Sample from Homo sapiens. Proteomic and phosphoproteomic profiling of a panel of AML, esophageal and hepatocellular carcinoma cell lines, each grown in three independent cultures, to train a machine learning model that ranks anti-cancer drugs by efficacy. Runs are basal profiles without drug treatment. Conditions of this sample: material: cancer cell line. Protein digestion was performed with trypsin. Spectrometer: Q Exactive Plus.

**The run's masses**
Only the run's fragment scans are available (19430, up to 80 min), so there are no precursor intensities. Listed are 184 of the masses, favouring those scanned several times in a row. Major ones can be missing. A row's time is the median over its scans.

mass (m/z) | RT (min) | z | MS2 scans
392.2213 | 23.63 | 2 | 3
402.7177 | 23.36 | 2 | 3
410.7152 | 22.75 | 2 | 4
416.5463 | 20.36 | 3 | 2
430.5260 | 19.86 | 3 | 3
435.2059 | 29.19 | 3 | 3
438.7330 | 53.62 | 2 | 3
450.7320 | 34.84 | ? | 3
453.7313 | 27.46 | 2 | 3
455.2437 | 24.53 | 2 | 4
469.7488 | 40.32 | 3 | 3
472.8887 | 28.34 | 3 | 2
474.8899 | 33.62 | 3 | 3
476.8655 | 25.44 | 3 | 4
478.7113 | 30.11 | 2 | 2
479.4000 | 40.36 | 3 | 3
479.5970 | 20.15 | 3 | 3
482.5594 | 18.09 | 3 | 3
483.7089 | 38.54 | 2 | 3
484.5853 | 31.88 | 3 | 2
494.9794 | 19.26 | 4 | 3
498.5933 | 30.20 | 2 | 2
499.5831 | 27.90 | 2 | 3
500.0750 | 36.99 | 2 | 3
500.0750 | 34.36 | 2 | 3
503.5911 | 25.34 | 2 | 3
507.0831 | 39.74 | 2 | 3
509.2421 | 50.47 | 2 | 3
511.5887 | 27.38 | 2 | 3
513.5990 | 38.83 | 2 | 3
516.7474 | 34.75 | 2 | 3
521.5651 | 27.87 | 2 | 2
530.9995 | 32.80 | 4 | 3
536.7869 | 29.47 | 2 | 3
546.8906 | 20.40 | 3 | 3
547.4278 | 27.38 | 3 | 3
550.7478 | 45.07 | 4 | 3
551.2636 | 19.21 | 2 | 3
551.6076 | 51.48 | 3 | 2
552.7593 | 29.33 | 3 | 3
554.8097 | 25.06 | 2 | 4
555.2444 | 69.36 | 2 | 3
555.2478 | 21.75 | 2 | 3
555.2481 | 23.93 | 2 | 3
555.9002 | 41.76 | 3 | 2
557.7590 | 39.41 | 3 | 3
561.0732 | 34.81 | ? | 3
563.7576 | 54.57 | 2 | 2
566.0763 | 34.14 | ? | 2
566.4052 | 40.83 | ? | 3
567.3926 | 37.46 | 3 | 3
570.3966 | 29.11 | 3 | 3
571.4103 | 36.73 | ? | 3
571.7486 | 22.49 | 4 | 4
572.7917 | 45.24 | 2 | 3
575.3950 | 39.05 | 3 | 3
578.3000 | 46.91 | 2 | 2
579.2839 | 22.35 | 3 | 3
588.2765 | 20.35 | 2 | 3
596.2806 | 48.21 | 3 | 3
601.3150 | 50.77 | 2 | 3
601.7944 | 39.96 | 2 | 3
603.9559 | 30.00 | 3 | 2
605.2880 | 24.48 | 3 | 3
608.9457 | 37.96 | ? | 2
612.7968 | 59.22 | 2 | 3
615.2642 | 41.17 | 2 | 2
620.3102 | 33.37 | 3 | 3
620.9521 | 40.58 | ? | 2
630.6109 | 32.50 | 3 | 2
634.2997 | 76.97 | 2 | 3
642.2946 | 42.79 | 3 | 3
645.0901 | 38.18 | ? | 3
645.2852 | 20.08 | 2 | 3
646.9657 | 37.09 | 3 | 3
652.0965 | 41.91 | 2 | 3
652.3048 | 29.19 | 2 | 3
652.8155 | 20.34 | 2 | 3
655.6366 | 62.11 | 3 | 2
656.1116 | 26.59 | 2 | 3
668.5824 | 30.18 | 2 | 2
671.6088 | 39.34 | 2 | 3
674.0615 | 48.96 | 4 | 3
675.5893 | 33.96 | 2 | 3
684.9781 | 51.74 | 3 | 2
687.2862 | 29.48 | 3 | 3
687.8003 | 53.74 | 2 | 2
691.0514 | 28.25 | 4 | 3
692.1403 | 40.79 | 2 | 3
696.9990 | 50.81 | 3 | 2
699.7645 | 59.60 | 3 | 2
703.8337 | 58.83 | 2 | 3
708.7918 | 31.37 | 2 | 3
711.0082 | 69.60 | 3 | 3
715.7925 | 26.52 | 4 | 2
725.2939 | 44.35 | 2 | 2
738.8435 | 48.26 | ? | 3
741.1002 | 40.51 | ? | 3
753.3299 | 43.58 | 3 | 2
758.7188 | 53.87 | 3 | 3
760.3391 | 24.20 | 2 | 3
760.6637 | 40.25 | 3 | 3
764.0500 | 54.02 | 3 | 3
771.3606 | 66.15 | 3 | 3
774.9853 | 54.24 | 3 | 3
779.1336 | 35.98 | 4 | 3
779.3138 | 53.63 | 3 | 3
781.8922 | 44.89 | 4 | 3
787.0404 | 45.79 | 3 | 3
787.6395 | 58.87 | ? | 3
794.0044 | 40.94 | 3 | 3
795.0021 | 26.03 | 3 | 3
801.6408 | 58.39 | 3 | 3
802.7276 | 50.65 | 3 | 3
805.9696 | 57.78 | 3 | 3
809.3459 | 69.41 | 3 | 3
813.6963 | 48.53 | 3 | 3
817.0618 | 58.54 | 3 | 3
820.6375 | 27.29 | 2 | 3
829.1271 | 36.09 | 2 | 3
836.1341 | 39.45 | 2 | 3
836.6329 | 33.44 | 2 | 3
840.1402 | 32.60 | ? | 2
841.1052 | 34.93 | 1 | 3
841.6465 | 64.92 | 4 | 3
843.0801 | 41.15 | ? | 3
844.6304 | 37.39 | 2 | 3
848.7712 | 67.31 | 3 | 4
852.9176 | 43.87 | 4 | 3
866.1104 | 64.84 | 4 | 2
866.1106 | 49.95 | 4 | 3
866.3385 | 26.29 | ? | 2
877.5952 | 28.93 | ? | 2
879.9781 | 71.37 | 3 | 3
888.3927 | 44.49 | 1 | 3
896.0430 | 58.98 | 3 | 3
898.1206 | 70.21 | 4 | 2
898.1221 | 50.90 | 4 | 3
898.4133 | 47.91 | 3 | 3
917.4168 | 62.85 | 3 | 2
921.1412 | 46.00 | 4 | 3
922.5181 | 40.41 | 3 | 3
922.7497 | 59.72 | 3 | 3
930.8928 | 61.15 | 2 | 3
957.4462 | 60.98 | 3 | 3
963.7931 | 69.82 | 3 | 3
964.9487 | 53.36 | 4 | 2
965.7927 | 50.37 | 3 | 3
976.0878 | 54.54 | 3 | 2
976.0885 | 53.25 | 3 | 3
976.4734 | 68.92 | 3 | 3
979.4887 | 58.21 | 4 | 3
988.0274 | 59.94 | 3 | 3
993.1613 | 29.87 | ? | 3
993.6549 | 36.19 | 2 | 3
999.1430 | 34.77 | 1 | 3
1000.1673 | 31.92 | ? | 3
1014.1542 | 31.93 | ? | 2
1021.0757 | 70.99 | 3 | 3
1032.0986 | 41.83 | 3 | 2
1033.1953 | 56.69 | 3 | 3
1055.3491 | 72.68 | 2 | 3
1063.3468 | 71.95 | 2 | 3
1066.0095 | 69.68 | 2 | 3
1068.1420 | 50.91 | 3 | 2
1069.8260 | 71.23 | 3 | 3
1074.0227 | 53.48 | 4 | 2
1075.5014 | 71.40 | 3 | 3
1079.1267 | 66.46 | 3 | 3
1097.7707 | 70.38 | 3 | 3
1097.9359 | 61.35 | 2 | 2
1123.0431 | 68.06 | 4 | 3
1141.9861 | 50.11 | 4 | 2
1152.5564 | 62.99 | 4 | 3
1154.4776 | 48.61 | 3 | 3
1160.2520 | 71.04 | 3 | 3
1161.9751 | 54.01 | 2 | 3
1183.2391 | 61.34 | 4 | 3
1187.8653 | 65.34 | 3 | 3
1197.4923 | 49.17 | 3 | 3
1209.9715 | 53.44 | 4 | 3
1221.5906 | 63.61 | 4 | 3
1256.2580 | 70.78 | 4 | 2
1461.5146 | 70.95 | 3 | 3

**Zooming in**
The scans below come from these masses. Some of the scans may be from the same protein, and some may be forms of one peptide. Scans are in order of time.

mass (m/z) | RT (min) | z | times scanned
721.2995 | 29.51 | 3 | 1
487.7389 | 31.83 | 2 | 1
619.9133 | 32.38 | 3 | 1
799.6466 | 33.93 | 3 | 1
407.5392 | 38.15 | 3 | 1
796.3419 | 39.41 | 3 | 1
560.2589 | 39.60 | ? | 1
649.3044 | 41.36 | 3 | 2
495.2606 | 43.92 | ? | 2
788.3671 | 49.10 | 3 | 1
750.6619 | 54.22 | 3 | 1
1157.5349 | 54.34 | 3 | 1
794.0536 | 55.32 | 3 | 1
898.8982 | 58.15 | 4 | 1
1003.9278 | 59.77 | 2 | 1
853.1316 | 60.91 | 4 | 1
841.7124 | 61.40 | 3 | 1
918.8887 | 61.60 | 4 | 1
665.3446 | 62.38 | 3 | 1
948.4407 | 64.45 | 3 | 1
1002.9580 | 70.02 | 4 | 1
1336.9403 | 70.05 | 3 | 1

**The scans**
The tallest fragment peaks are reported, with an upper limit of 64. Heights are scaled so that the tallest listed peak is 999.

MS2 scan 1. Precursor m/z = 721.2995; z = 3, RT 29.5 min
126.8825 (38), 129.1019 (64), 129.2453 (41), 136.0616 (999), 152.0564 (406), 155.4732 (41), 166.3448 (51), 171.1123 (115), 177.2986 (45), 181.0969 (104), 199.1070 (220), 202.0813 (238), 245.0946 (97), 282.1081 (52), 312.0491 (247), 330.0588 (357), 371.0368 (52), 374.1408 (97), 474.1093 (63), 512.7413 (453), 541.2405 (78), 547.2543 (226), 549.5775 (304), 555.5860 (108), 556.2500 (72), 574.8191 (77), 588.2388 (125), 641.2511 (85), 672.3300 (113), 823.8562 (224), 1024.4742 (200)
Candidate: SNPTPM[Oxidation]EPTS[Phospho]PGEHQQNSK
Confidence in the match: weak
Runners-up: SNPT[Phospho]PM[Oxidation]EPTSPGEHQQNSK - very weak
Fragment ions (first sequence): y9++ at 512.7413; b2 at 202.0813; y10-H3PO4++ at 547.2543; y9 at 1024.4742; int PM[Oxidation]E at 374.1408; y1-H2O at 129.1019; b3-NH3 at 282.1081

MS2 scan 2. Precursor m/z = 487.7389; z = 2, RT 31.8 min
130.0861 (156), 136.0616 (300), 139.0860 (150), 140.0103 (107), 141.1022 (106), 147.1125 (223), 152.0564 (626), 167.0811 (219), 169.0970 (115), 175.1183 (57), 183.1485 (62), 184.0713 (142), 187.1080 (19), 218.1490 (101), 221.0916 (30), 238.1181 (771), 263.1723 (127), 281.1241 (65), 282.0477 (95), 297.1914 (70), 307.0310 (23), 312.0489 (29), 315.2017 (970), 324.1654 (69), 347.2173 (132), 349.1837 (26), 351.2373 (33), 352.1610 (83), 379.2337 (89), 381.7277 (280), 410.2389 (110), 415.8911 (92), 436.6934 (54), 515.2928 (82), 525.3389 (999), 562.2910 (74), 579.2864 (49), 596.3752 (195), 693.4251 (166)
Candidate: GGS[Phospho]PAPLPAK
Confidence in the match: very strong
Fragment ions: y5 at 525.3389; y3 at 315.2017; y8-H3PO4++ at 381.7277; y1 at 147.1125; y6 at 596.3752; y7 at 693.4251; y1-NH3 at 130.0861; b3-H3PO4 at 184.0713; y7++ at 347.2173; y5++ at 263.1723; int PA at 169.0970; y9-H3PO4++ at 410.2389; int PA-CO at 141.1022; y2 at 218.1490; b3 at 282.0477; int PAPL at 379.2337; b5-H3PO4 at 352.1610; b7-H3PO4 at 562.2910; y3-H2O at 297.1914; b4-H3PO4 at 281.1241

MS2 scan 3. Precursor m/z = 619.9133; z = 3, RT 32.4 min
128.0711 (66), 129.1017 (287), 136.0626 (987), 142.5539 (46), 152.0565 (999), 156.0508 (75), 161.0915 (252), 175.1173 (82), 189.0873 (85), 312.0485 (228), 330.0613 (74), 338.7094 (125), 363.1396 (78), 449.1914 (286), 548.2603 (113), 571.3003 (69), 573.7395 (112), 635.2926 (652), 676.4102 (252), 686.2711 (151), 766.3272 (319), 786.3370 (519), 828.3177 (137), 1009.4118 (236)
Candidate: TSS[Phospho]LENHDQMSVNC[Carbamidomethyl]R
Confidence in the match: very strong
Fragment ions: y5 at 635.2926; y13-H3PO4++ at 786.3370; y6 at 766.3272; y3 at 449.1914; a2 at 161.0915; y8 at 1009.4118; y11-H2O++ at 686.2711; y4 at 548.2603; y9++ at 573.7395; b2 at 189.0873; y1 at 175.1173

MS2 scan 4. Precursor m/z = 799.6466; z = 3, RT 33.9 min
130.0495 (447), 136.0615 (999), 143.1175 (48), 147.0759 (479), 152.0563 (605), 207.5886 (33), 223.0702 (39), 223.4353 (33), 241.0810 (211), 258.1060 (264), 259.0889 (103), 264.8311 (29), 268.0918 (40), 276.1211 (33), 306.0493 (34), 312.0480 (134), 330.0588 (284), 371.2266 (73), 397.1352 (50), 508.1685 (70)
Candidate: no confident match

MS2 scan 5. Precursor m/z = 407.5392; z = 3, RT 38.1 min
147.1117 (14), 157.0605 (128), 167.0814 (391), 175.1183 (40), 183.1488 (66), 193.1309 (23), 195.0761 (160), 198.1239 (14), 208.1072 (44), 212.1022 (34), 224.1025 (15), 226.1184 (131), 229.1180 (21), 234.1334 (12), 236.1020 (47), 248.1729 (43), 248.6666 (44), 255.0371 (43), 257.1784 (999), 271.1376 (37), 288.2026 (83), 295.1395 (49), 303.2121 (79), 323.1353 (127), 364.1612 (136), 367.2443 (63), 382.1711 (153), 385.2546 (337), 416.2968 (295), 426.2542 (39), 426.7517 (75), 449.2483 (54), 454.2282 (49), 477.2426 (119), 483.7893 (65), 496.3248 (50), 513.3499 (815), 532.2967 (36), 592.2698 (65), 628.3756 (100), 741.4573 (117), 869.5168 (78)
Candidate: S[Phospho]SPQLDPLRK
Confidence in the match: weak
Runners-up: SS[Phospho]PQLDPLRK - weak
Fragment ions (first sequence): y4++ at 257.1784; y4 at 513.3499; y3 at 416.2968; b4-H3PO4 at 382.1711; int PQ at 226.1184; b2-H3PO4 at 157.0605; y6 at 741.4573; y5 at 628.3756; y2 at 303.2121; y7 at 869.5168; y7-NH3++ at 426.7517; y8++ at 483.7893; int PLR at 367.2443; y4-NH3 at 496.3248; int PQLD at 454.2282; y4-NH3++ at 248.6666; b2 at 255.0371; y7-H2O++ at 426.2542; int LD at 229.1180; y1 at 147.1117; int PQ-CO at 198.1239

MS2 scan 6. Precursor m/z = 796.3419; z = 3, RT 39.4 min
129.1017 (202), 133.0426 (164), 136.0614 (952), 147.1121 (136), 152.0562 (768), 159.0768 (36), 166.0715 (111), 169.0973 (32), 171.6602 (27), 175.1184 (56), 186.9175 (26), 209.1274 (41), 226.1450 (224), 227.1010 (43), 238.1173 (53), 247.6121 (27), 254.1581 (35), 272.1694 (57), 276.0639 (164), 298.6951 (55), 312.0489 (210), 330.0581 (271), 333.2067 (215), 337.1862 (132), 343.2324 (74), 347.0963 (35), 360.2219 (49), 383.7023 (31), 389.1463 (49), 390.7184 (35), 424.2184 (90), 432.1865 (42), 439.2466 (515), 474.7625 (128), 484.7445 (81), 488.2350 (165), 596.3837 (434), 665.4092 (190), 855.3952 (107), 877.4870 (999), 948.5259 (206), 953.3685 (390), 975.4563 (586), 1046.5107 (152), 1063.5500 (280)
Candidate: KPES[Phospho]PYGNLC[Carbamidomethyl]DAPDS[Phospho]PRPVK
Confidence in the match: very strong
Fragment ions: y8-H3PO4 at 877.4870; y8 at 975.4563; y8-H3PO4++ at 439.2466; y5 at 596.3837; b8 at 953.3685; y10-H3PO4 at 1063.5500; y6-H3PO4++ at 333.2067; y9-H3PO4 at 948.5259; y1-H2O at 129.1017; y6-H3PO4 at 665.4092; y8++ at 488.2350; int C[Carbamidomethyl]D at 276.0639; imm(C(cam)) at 133.0426; y9 at 1046.5107; y1 at 147.1121; b3-H2O at 337.1862; y9-H3PO4++ at 474.7625; b8-H3PO4 at 855.3952; b4-H3PO4 at 424.2184; b9-H3PO4++ at 484.7445; y3 at 343.2324; y5++ at 298.6951; int LC[Carbamidomethyl]D at 389.1463; int PE at 227.1010; int PYGN at 432.1865; b2-NH3 at 209.1274; int PR at 254.1581; y7-H3PO4++ at 390.7184; b3-H2O++ at 169.0973

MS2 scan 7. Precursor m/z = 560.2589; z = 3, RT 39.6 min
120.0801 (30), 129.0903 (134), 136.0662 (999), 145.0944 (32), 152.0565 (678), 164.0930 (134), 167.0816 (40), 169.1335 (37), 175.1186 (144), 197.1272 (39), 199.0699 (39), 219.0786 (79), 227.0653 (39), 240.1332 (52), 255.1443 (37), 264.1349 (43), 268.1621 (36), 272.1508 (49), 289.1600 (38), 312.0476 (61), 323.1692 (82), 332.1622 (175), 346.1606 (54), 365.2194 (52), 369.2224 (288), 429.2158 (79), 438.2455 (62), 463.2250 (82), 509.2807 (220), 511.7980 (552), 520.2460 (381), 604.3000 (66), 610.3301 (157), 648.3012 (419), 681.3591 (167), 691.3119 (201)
Candidate: LSMPTQQASGQT[Phospho]PPR
Confidence in the match: weak
Runners-up: LSMPTQQAS[Phospho]GQTPPR - very weak
Fragment ions (first sequence): y3 at 369.2224; b3 at 332.1622; y1 at 175.1186; b4 at 429.2158; y2-NH3 at 255.1443

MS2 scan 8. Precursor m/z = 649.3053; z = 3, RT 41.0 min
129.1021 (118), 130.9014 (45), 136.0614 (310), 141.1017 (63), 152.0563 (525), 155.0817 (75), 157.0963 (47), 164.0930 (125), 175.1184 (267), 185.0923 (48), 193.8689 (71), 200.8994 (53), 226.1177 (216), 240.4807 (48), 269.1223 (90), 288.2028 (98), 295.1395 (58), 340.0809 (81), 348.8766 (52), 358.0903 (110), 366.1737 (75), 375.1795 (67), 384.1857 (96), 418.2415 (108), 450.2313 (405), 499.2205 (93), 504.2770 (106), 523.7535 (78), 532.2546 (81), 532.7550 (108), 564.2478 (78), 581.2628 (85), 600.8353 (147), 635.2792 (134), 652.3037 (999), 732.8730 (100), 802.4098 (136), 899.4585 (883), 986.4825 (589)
Candidate: APGASPGNPLSPS[Phospho]LSDKDR
Confidence in the match: weak
Runners-up: APGASPGNPLSPSLS[Phospho]DKDR - weak
Fragment ions (first sequence): b8 at 652.3037; y8-H3PO4 at 899.4585; y9-H3PO4 at 986.4825; y8-H3PO4++ at 450.2313; y1 at 175.1184; b3 at 226.1177; y7-H3PO4 at 802.4098; b8-NH3 at 635.2792; y3 at 418.2415; y14-H3PO4++ at 732.8730; b5 at 384.1857; y8++ at 499.2205; int PGN at 269.1223; int PG at 155.0817; b5-H2O at 366.1737; a2 at 141.1017; int SP at 185.0923; int SP-CO at 157.0963

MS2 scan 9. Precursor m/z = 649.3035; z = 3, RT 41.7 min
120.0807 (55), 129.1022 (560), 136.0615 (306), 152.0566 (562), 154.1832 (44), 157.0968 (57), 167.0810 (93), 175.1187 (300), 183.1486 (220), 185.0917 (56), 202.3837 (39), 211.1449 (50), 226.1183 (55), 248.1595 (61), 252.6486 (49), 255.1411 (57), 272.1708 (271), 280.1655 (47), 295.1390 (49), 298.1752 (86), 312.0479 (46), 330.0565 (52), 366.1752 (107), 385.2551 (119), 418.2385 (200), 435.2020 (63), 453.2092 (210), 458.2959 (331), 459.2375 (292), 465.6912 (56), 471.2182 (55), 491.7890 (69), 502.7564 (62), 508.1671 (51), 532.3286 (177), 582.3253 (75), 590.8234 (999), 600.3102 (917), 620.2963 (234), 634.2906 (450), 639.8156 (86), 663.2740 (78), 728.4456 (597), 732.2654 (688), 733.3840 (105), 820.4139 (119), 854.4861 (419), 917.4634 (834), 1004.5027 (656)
Candidate: APGAS[Phospho]PGNPLSPSLSDKDR
Confidence in the match: very strong
Fragment ions: y8 at 917.4634; b8 at 732.2654; y9 at 1004.5027; b8-H3PO4 at 634.2906; y1 at 175.1187; y8++ at 459.2375; y5 at 620.2963; y3 at 418.2385; y7 at 820.4139; b5-H3PO4 at 366.1752; y6 at 733.3840; int PLS at 298.1752; y9++ at 502.7564; b3 at 226.1183; int PLS-H2O at 280.1655

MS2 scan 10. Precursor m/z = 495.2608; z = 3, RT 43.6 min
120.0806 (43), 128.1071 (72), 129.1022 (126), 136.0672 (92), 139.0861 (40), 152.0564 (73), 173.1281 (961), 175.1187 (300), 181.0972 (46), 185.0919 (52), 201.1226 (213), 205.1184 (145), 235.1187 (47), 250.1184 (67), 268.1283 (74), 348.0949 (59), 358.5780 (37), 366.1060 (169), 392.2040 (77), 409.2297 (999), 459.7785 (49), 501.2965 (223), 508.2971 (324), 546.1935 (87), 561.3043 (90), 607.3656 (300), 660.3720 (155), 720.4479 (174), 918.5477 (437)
Candidate: TVPST[Phospho]PTLVVPHR
Confidence in the match: strong
Fragment ions: y3 at 409.2297; a2 at 173.1281; y8 at 918.5477; y4 at 508.2971; y1 at 175.1187; y5 at 607.3656; y9-H3PO4++ at 501.2965; b2 at 201.1226; y6 at 720.4479; int PST[Phospho] at 366.1060; y3++ at 205.1184; y3-NH3 at 392.2040; int PST[Phospho]-H2O at 348.0949; int PS at 185.0919; y8++ at 459.7785; int PH at 235.1187

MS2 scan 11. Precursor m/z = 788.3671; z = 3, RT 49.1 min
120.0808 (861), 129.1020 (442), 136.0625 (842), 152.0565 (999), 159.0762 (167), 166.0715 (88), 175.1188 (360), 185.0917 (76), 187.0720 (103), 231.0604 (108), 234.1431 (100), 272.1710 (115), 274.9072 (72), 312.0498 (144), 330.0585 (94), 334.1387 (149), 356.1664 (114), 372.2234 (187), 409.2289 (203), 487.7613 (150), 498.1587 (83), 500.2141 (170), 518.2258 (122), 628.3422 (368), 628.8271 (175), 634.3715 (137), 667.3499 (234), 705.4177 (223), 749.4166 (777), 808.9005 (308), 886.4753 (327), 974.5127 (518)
Candidate: DAFTTIC[Carbamidomethyl]TVVNS[Phospho]PGDAPKPHR
Confidence in the match: strong
Fragment ions: imm(F) at 120.0808; y9 at 974.5127; y1 at 175.1188; y15-H3PO4++ at 808.9005; y6 at 705.4177; y3 at 409.2289; y12-H3PO4++ at 628.8271; a2 at 159.0762; y9++ at 487.7613; b3 at 334.1387; y5 at 634.3715; b5-H2O at 518.2258; b2 at 187.0720

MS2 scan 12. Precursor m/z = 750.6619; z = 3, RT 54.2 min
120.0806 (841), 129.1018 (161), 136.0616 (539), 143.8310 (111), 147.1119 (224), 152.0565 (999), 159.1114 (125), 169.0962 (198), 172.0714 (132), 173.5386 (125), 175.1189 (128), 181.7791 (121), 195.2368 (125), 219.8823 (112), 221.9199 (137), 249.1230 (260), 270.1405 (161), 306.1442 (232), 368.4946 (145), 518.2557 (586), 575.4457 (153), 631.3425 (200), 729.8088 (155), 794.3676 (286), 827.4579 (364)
Candidate: SAFTPATATGSS[Phospho]PS[Phospho]PVLGQGEK
Confidence in the match: very weak
Runners-up: SAFT[Phospho]PATATGSSPS[Phospho]PVLGQGEK - very weak; SAFTPATATGS[Phospho]SPS[Phospho]PVLGQGEK - very weak; SAFT[Phospho]PATATGSS[Phospho]PSPVLGQGEK - very weak
Fragment ions (first sequence): imm(F) at 120.0806; y5 at 518.2557; y8 at 827.4579; b3 at 306.1442; y1 at 147.1119; y6 at 631.3425; y1-H2O at 129.1018

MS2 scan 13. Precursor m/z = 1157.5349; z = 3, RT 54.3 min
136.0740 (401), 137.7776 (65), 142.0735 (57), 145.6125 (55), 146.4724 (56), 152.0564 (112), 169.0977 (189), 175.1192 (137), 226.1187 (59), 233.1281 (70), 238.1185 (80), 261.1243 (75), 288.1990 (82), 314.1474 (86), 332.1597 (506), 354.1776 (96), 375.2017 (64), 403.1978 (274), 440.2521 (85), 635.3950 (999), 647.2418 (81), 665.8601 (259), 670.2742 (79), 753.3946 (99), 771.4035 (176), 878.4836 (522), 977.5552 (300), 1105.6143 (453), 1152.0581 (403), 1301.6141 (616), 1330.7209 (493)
Candidate: APYAPGTLPDSPPDSGSEAYS[Phospho]PQQVNEPHLLR
Confidence in the match: moderate
Runners-up: APYAPGTLPDSPPDSGS[Phospho]EAYSPQQVNEPHLLR - very weak; APYAPGTLPDSPPDS[Phospho]GSEAYSPQQVNEPHLLR - very weak
Fragment ions (first sequence): y5 at 635.3950; y24-H3PO4++ at 1301.6141; y7 at 878.4836; b3 at 332.1597; y11 at 1330.7209; y9 at 1105.6143; y21-H3PO4++ at 1152.0581; imm(Y) at 136.0740; y8 at 977.5552; b4 at 403.1978; y11++ at 665.8601; b2 at 169.0977; b8 at 771.4035; y1 at 175.1192; b8-H2O at 753.3946; int PQQ at 354.1776; b3-H2O at 314.1474; y2 at 288.1990; int PY at 261.1243; int PY-CO at 233.1281; a4 at 375.2017; int PQ at 226.1187

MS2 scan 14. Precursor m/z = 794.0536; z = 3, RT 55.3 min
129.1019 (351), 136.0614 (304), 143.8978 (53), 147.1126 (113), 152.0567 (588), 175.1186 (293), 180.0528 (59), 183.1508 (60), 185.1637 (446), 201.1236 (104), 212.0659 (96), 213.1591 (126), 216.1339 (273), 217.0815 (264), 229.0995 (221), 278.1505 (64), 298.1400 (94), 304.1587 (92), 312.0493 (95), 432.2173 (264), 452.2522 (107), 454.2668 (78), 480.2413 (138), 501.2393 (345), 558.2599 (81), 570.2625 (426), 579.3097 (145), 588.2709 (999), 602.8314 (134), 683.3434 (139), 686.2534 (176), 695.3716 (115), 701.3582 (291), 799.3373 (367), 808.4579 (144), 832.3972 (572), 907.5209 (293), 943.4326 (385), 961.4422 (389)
Candidate: VLSKPPEGVVSEVEMLSS[Phospho]QER
Confidence in the match: strong
Fragment ions: y5-H3PO4 at 588.2709; y7-H3PO4 at 832.3972; a2 at 185.1637; y8-H3PO4 at 961.4422; y6 at 799.3373; y4-H3PO4 at 501.2393; b9 at 907.5209; y1 at 175.1186; y6-H3PO4 at 701.3582; int SK at 216.1339; int SE at 217.0815; y3 at 432.2173; y5 at 686.2534; int PPEGVV at 579.3097; b8 at 808.4579; int PPEGV at 480.2413; b12-H2O++ at 602.8314; b2 at 213.1591; int KPPE at 452.2522; int LS at 201.1236; y2 at 304.1587; b9++ at 454.2668

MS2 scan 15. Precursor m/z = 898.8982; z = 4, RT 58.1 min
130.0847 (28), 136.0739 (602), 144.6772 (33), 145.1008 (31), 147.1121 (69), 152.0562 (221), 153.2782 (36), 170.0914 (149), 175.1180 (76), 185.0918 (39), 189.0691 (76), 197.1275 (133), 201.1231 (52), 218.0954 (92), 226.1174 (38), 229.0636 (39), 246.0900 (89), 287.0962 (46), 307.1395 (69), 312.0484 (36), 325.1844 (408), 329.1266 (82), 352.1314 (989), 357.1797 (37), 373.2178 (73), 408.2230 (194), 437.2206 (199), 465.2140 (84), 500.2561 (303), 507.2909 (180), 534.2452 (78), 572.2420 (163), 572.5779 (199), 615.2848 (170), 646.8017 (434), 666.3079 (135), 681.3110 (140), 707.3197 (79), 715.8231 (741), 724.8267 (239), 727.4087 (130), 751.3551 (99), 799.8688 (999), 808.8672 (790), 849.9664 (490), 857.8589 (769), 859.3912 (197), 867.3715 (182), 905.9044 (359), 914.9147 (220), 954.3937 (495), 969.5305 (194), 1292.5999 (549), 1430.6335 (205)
Candidate: MGYLPVQTVLEGDNMETPASS[Phospho]PQLSHDDTHSR
Confidence in the match: strong
Fragment ions: b3 at 352.1314; y15-H3PO4++ at 808.8672; y15++ at 857.8589; imm(Y) at 136.0739; y11 at 1292.5999; y8 at 954.3937; y11++ at 646.8017; int PVQ at 325.1844; y4 at 500.2561; y13-H3PO4++ at 724.8267; a4 at 437.2206; y15+++ 13C at 572.5779; y16-H3PO4++ at 859.3912; y7 at 867.3715; y5 at 615.2848; y15+++ at 572.2420; y12-H3PO4++ at 681.3110; int PV at 197.1275; int NM-CO at 218.0954; int NM at 246.0900; b4 at 465.2140; y9++ at 534.2452; b2 at 189.0691; y1 at 175.1180; int TV at 201.1231; int GDN at 287.0962; int PQ at 226.1174

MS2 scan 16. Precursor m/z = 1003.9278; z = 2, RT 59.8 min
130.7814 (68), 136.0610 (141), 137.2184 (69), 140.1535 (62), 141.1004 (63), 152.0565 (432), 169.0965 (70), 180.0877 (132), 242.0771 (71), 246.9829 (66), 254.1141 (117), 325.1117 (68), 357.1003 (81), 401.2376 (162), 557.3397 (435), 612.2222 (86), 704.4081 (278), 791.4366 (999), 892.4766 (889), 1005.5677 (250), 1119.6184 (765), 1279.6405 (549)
Candidate: TTS[Phospho]GDDAC[Carbamidomethyl]NLTSFRPATL
Confidence in the match: very weak
Runners-up: TT[Phospho]SGDDAC[Carbamidomethyl]NLTSFRPATL - very weak; T[Phospho]TSGDDAC[Carbamidomethyl]NLTSFRPATL - very weak
Fragment ions (first sequence): y7 at 791.4366; y8 at 892.4766; y10 at 1119.6184; y11 at 1279.6405; y5 at 557.3397; y6 at 704.4081; y9 at 1005.5677; y4 at 401.2376; int PA at 169.0965; int PA-CO at 141.1004

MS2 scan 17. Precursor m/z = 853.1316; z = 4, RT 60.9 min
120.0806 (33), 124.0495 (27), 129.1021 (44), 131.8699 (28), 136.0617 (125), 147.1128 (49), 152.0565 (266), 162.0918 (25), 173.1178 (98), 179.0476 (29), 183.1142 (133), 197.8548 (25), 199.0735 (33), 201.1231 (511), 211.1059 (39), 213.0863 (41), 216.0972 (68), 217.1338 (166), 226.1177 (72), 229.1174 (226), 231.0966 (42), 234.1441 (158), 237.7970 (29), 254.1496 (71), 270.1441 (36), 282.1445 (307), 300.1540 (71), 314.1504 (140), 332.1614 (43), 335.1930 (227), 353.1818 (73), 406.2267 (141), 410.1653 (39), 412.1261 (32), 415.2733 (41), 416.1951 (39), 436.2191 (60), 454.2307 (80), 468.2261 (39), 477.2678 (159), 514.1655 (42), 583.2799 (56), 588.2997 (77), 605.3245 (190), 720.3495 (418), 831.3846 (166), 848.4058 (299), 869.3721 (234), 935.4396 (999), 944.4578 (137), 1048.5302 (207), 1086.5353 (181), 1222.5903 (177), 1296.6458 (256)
Candidate: EVAATEEDVTRLPS[Phospho]PTS[Phospho]PFSSLSQDQAATSK
Confidence in the match: weak
Runners-up: EVAATEEDVT[Phospho]RLPSPTS[Phospho]PFSSLSQDQAATSK - very weak; EVAATEEDVT[Phospho]RLPS[Phospho]PTSPFSSLSQDQAATSK - very weak; EVAATEEDVTRLPS[Phospho]PT[Phospho]SPFSSLSQDQAATSK - very weak
Fragment ions (first sequence): y9 at 935.4396; a2 at 201.1231; y7 at 720.3495; b3-H2O at 282.1445; y8 at 848.4058; b12-H2O at 1296.6458; y3 at 335.1930; b2 at 229.1174; y10 at 1048.5302; y6 at 605.3245; y12 at 1222.5903; y8-NH3 at 831.3846; y5 at 477.2678; y2 at 234.1441; y4 at 406.2267; int PFS-H2O at 314.1504; b5-H2O at 454.2307; y6-NH3 at 588.2997; b4-H2O at 353.1818; b3 at 300.1540; int SQ at 216.0972; b6-H2O at 583.2799; y1 at 147.1128; y1-H2O at 129.1021; int PFS at 332.1614; int TE at 231.0966; int TE-H2O at 213.0863; y8-NH3++ at 416.1951; y9++ at 468.2261; b2-H2O at 211.1059; imm(F) at 120.0806; int S[Phospho]PF at 412.1261

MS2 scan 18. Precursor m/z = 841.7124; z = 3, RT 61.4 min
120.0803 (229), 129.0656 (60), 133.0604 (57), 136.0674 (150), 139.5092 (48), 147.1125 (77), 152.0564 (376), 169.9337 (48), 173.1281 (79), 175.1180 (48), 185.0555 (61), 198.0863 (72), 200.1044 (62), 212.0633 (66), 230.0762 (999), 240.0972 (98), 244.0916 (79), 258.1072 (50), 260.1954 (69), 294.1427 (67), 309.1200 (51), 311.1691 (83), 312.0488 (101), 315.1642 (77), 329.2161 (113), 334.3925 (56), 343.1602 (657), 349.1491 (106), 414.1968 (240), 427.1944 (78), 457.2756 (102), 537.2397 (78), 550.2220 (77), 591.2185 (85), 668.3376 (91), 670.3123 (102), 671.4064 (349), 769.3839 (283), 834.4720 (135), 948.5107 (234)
Candidate: DNLAQQSFNMEQANYTIQS[Phospho]LK
Confidence in the match: very strong
Fragment ions: b2 at 230.0762; b3 at 343.1602; y6-H3PO4 at 671.4064; y6 at 769.3839; b4 at 414.1968; y8-H3PO4 at 948.5107; imm(F) at 120.0803; y7-H3PO4 at 834.4720; y3-H3PO4 at 329.2161; int SFN at 349.1491; b6 at 670.3123; y4-H3PO4 at 457.2756; int EQ-H2O at 240.0972; y5 at 668.3376; y3 at 427.1944; y4-H2O at 537.2397; a3 at 315.1642; y1 at 147.1125; y2 at 260.1954; b2-H2O at 212.0633; int AQ at 200.1044; int EQ at 258.1072

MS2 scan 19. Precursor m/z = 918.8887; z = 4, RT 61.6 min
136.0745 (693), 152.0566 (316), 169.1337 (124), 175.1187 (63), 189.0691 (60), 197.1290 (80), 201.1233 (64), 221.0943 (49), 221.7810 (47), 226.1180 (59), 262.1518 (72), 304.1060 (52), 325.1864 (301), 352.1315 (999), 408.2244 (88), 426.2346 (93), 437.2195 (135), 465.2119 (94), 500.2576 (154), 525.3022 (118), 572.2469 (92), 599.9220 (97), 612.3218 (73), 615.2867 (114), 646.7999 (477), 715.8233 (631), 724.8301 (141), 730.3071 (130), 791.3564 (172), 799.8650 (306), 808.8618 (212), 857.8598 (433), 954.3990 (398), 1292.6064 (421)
Candidate: MGYLPVQTVLEGDNMET[Phospho]PASS[Phospho]PQLSHDDTHSR
Confidence in the match: weak
Runners-up: MGYLPVQT[Phospho]VLEGDNMETPASS[Phospho]PQLSHDDTHSR - very weak; MGYLPVQTVLEGDNMET[Phospho]PAS[Phospho]SPQLSHDDTHSR - very weak
Fragment ions (first sequence): b3 at 352.1315; imm(Y) at 136.0745; y11++ at 646.7999; y15++ at 857.8598; y11 at 1292.6064; y8 at 954.3990; int PVQ at 325.1864; y15-H3PO4++ at 808.8618; y4 at 500.2576; y13-H3PO4++ at 724.8301; a4 at 437.2195; y6 at 730.3071; int PV-CO at 169.1337; int PVQTV at 525.3022; y5 at 615.2867; b4 at 465.2119; int PVQT at 426.2346; y15+++ at 572.2469; int PV at 197.1290; y2 at 262.1518; int TV at 201.1233; y1 at 175.1187; b2 at 189.0691; int PQ at 226.1180

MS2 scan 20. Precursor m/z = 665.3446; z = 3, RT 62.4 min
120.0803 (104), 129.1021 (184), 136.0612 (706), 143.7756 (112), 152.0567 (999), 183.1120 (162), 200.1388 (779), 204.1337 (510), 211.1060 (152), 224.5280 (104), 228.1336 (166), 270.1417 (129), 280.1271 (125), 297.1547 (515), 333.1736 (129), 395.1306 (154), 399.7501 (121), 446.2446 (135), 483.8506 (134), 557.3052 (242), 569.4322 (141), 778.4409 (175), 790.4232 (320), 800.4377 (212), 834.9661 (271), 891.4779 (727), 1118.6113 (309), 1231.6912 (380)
Candidate: NLS[Phospho]PTAVINITSEKLEGK
Confidence in the match: strong
Fragment ions: a2 at 200.1388; y8 at 891.4779; b3-H3PO4 at 297.1547; y2 at 204.1337; y11 at 1231.6912; y7 at 790.4232; y10 at 1118.6113; y16-H3PO4++ at 834.9661; y15++ at 800.4377; y1-H2O at 129.1021; b8-H3PO4 at 778.4409; b2 at 228.1336; b3 at 395.1306; b2-NH3 at 211.1060; y8++ at 446.2446; y3 at 333.1736; int PTA at 270.1417

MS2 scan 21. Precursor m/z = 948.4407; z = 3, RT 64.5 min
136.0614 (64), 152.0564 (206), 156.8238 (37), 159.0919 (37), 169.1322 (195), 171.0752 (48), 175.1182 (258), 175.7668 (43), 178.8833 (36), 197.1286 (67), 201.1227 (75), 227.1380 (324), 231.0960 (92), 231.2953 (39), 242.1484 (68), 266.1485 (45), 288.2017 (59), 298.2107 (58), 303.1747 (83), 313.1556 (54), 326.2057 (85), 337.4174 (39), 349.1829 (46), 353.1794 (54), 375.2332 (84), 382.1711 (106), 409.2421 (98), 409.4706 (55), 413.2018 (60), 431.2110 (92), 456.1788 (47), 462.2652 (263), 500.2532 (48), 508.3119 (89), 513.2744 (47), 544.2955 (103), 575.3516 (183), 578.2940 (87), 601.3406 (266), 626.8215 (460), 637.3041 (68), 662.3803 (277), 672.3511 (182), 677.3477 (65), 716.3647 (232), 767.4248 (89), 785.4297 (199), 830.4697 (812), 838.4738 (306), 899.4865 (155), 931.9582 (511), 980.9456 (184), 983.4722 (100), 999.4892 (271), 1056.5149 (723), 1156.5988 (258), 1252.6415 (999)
Candidate: VTTEIQLPSQS[Phospho]PVEEQS[Phospho]PASLSSLR
Confidence in the match: strong
Runners-up: VTTEIQLPS[Phospho]QSPVEEQS[Phospho]PASLSSLR - very weak
Fragment ions (first sequence): y8 at 830.4697; y6 at 662.3803; y4 at 462.2652; y1 at 175.1182; y11-H3PO4 at 1156.5988; b7 at 785.4297; y18-H3PO4++ at 980.9456; y5 at 575.3516; b6 at 672.3511; y9-H3PO4 at 899.4865; b5 at 544.2955; b4 at 431.2110; b7-H2O at 767.4248; y3 at 375.2332; b2 at 201.1227; b4-H2O at 413.2018; y2 at 288.2017

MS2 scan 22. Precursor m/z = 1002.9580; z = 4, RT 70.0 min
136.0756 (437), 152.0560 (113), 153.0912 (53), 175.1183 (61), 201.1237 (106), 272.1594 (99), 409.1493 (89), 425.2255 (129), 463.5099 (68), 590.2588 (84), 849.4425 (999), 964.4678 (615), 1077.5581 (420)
Candidate: VQT[Phospho]PPWHPPGAPS[Phospho]PGLLQDSDSLSGSYLDPNYQSIK
Confidence in the match: very weak
Runners-up: VQT[Phospho]PPWHPPGAPSPGLLQDSDSLS[Phospho]GSYLDPNYQSIK - very weak; VQT[Phospho]PPWHPPGAPSPGLLQDSDS[Phospho]LSGSYLDPNYQSIK - very weak; VQT[Phospho]PPWHPPGAPSPGLLQDS[Phospho]DSLSGSYLDPNYQSIK - very weak
Fragment ions (first sequence): y7 at 849.4425; y8 at 964.4678; imm(Y) at 136.0756; y9 at 1077.5581; y7++ at 425.2255; int SL at 201.1237; b3 at 409.1493; int PNYQS at 590.2588

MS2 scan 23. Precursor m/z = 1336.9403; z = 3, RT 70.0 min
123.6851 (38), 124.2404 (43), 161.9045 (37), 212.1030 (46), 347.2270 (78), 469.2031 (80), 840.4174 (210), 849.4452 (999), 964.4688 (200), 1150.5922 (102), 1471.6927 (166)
Candidate: VQT[Phospho]PPWHPPGAPS[Phospho]PGLLQDSDSLSGSYLDPNYQSIK
Confidence in the match: very weak
Runners-up: VQT[Phospho]PPWHPPGAPSPGLLQDS[Phospho]DSLSGSYLDPNYQSIK - very weak; VQT[Phospho]PPWHPPGAPSPGLLQDSDS[Phospho]LSGSYLDPNYQSIK - very weak
Fragment ions (first sequence): y7 at 849.4452; y8 at 964.4688; y13 at 1471.6927; b11-H3PO4 at 1150.5922; y3 at 347.2270; int PN at 212.1030

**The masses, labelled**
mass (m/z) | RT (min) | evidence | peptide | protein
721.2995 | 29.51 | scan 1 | SNPTPM[Oxidation]EPTS[Phospho]PGEHQQNSK (uncertain) | FAM193A, if the peptide is right
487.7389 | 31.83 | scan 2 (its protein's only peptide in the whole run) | GGS[Phospho]PAPLPAK | BICRA (rests on one peptide)
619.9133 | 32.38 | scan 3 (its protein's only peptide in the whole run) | TSS[Phospho]LENHDQMSVNC[Carbamidomethyl]R | DICER1 (rests on one peptide)
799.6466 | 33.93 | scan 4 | no label | -
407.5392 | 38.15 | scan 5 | S[Phospho]SPQLDPLRK (site uncertain) | LSM14A
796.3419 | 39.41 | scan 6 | KPES[Phospho]PYGNLC[Carbamidomethyl]DAPDS[Phospho]PRPVK | AKAP11
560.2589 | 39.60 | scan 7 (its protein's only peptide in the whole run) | LSMPTQQASGQT[Phospho]PPR (site uncertain) | ELF2 (rests on one peptide)
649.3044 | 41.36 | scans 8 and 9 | APGAS[Phospho]PGNPLSPSLSDKDR | RAI1
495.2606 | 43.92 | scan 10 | TVPST[Phospho]PTLVVPHR | TPR
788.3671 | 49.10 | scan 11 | DAFTTIC[Carbamidomethyl]TVVNS[Phospho]PGDAPKPHR | RAI1
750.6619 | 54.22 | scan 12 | SAFTPATATGSS[Phospho]PS[Phospho]PVLGQGEK (only a guess) | ITSN1, if the peptide is right
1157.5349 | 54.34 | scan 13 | APYAPGTLPDSPPDSGSEAYS[Phospho]PQQVNEPHLLR (site uncertain) | MYRF
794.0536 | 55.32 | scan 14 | VLSKPPEGVVSEVEMLSS[Phospho]QER | AKAP12
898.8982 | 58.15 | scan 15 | MGYLPVQTVLEGDNMETPASS[Phospho]PQLSHDDTHSR | DMD
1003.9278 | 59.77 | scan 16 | TTS[Phospho]GDDAC[Carbamidomethyl]NLTSFRPATL (site uncertain) | DOCK7
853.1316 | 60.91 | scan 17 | EVAATEEDVTRLPS[Phospho]PTS[Phospho]PFSSLSQDQAATSK (only a guess) | LMO7, if the peptide is right
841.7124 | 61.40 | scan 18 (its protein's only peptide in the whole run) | DNLAQQSFNMEQANYTIQS[Phospho]LK | CHMP5 (rests on one peptide)
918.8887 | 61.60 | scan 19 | MGYLPVQTVLEGDNMET[Phospho]PASS[Phospho]PQLSHDDTHSR (site uncertain) | DMD
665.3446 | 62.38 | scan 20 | NLS[Phospho]PTAVINITSEKLEGK | APBB2
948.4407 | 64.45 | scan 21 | VTTEIQLPSQS[Phospho]PVEEQS[Phospho]PASLSSLR (site uncertain) | LMO7
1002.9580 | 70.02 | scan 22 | VQT[Phospho]PPWHPPGAPS[Phospho]PGLLQDSDSLSGSYLDPNYQSIK (only a guess) | MYRF, if the peptide is right
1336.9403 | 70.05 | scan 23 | VQT[Phospho]PPWHPPGAPS[Phospho]PGLLQDSDSLSGSYLDPNYQSIK (only a guess) | MYRF, if the peptide is right

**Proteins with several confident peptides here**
- Scans 8, 9 and 11: 2 peptides of Retinoic acid-induced protein 1 (RAI1, Q7Z5J4). These scans cover residues 1348-1366 and 1605-1625 of its 1906 residues.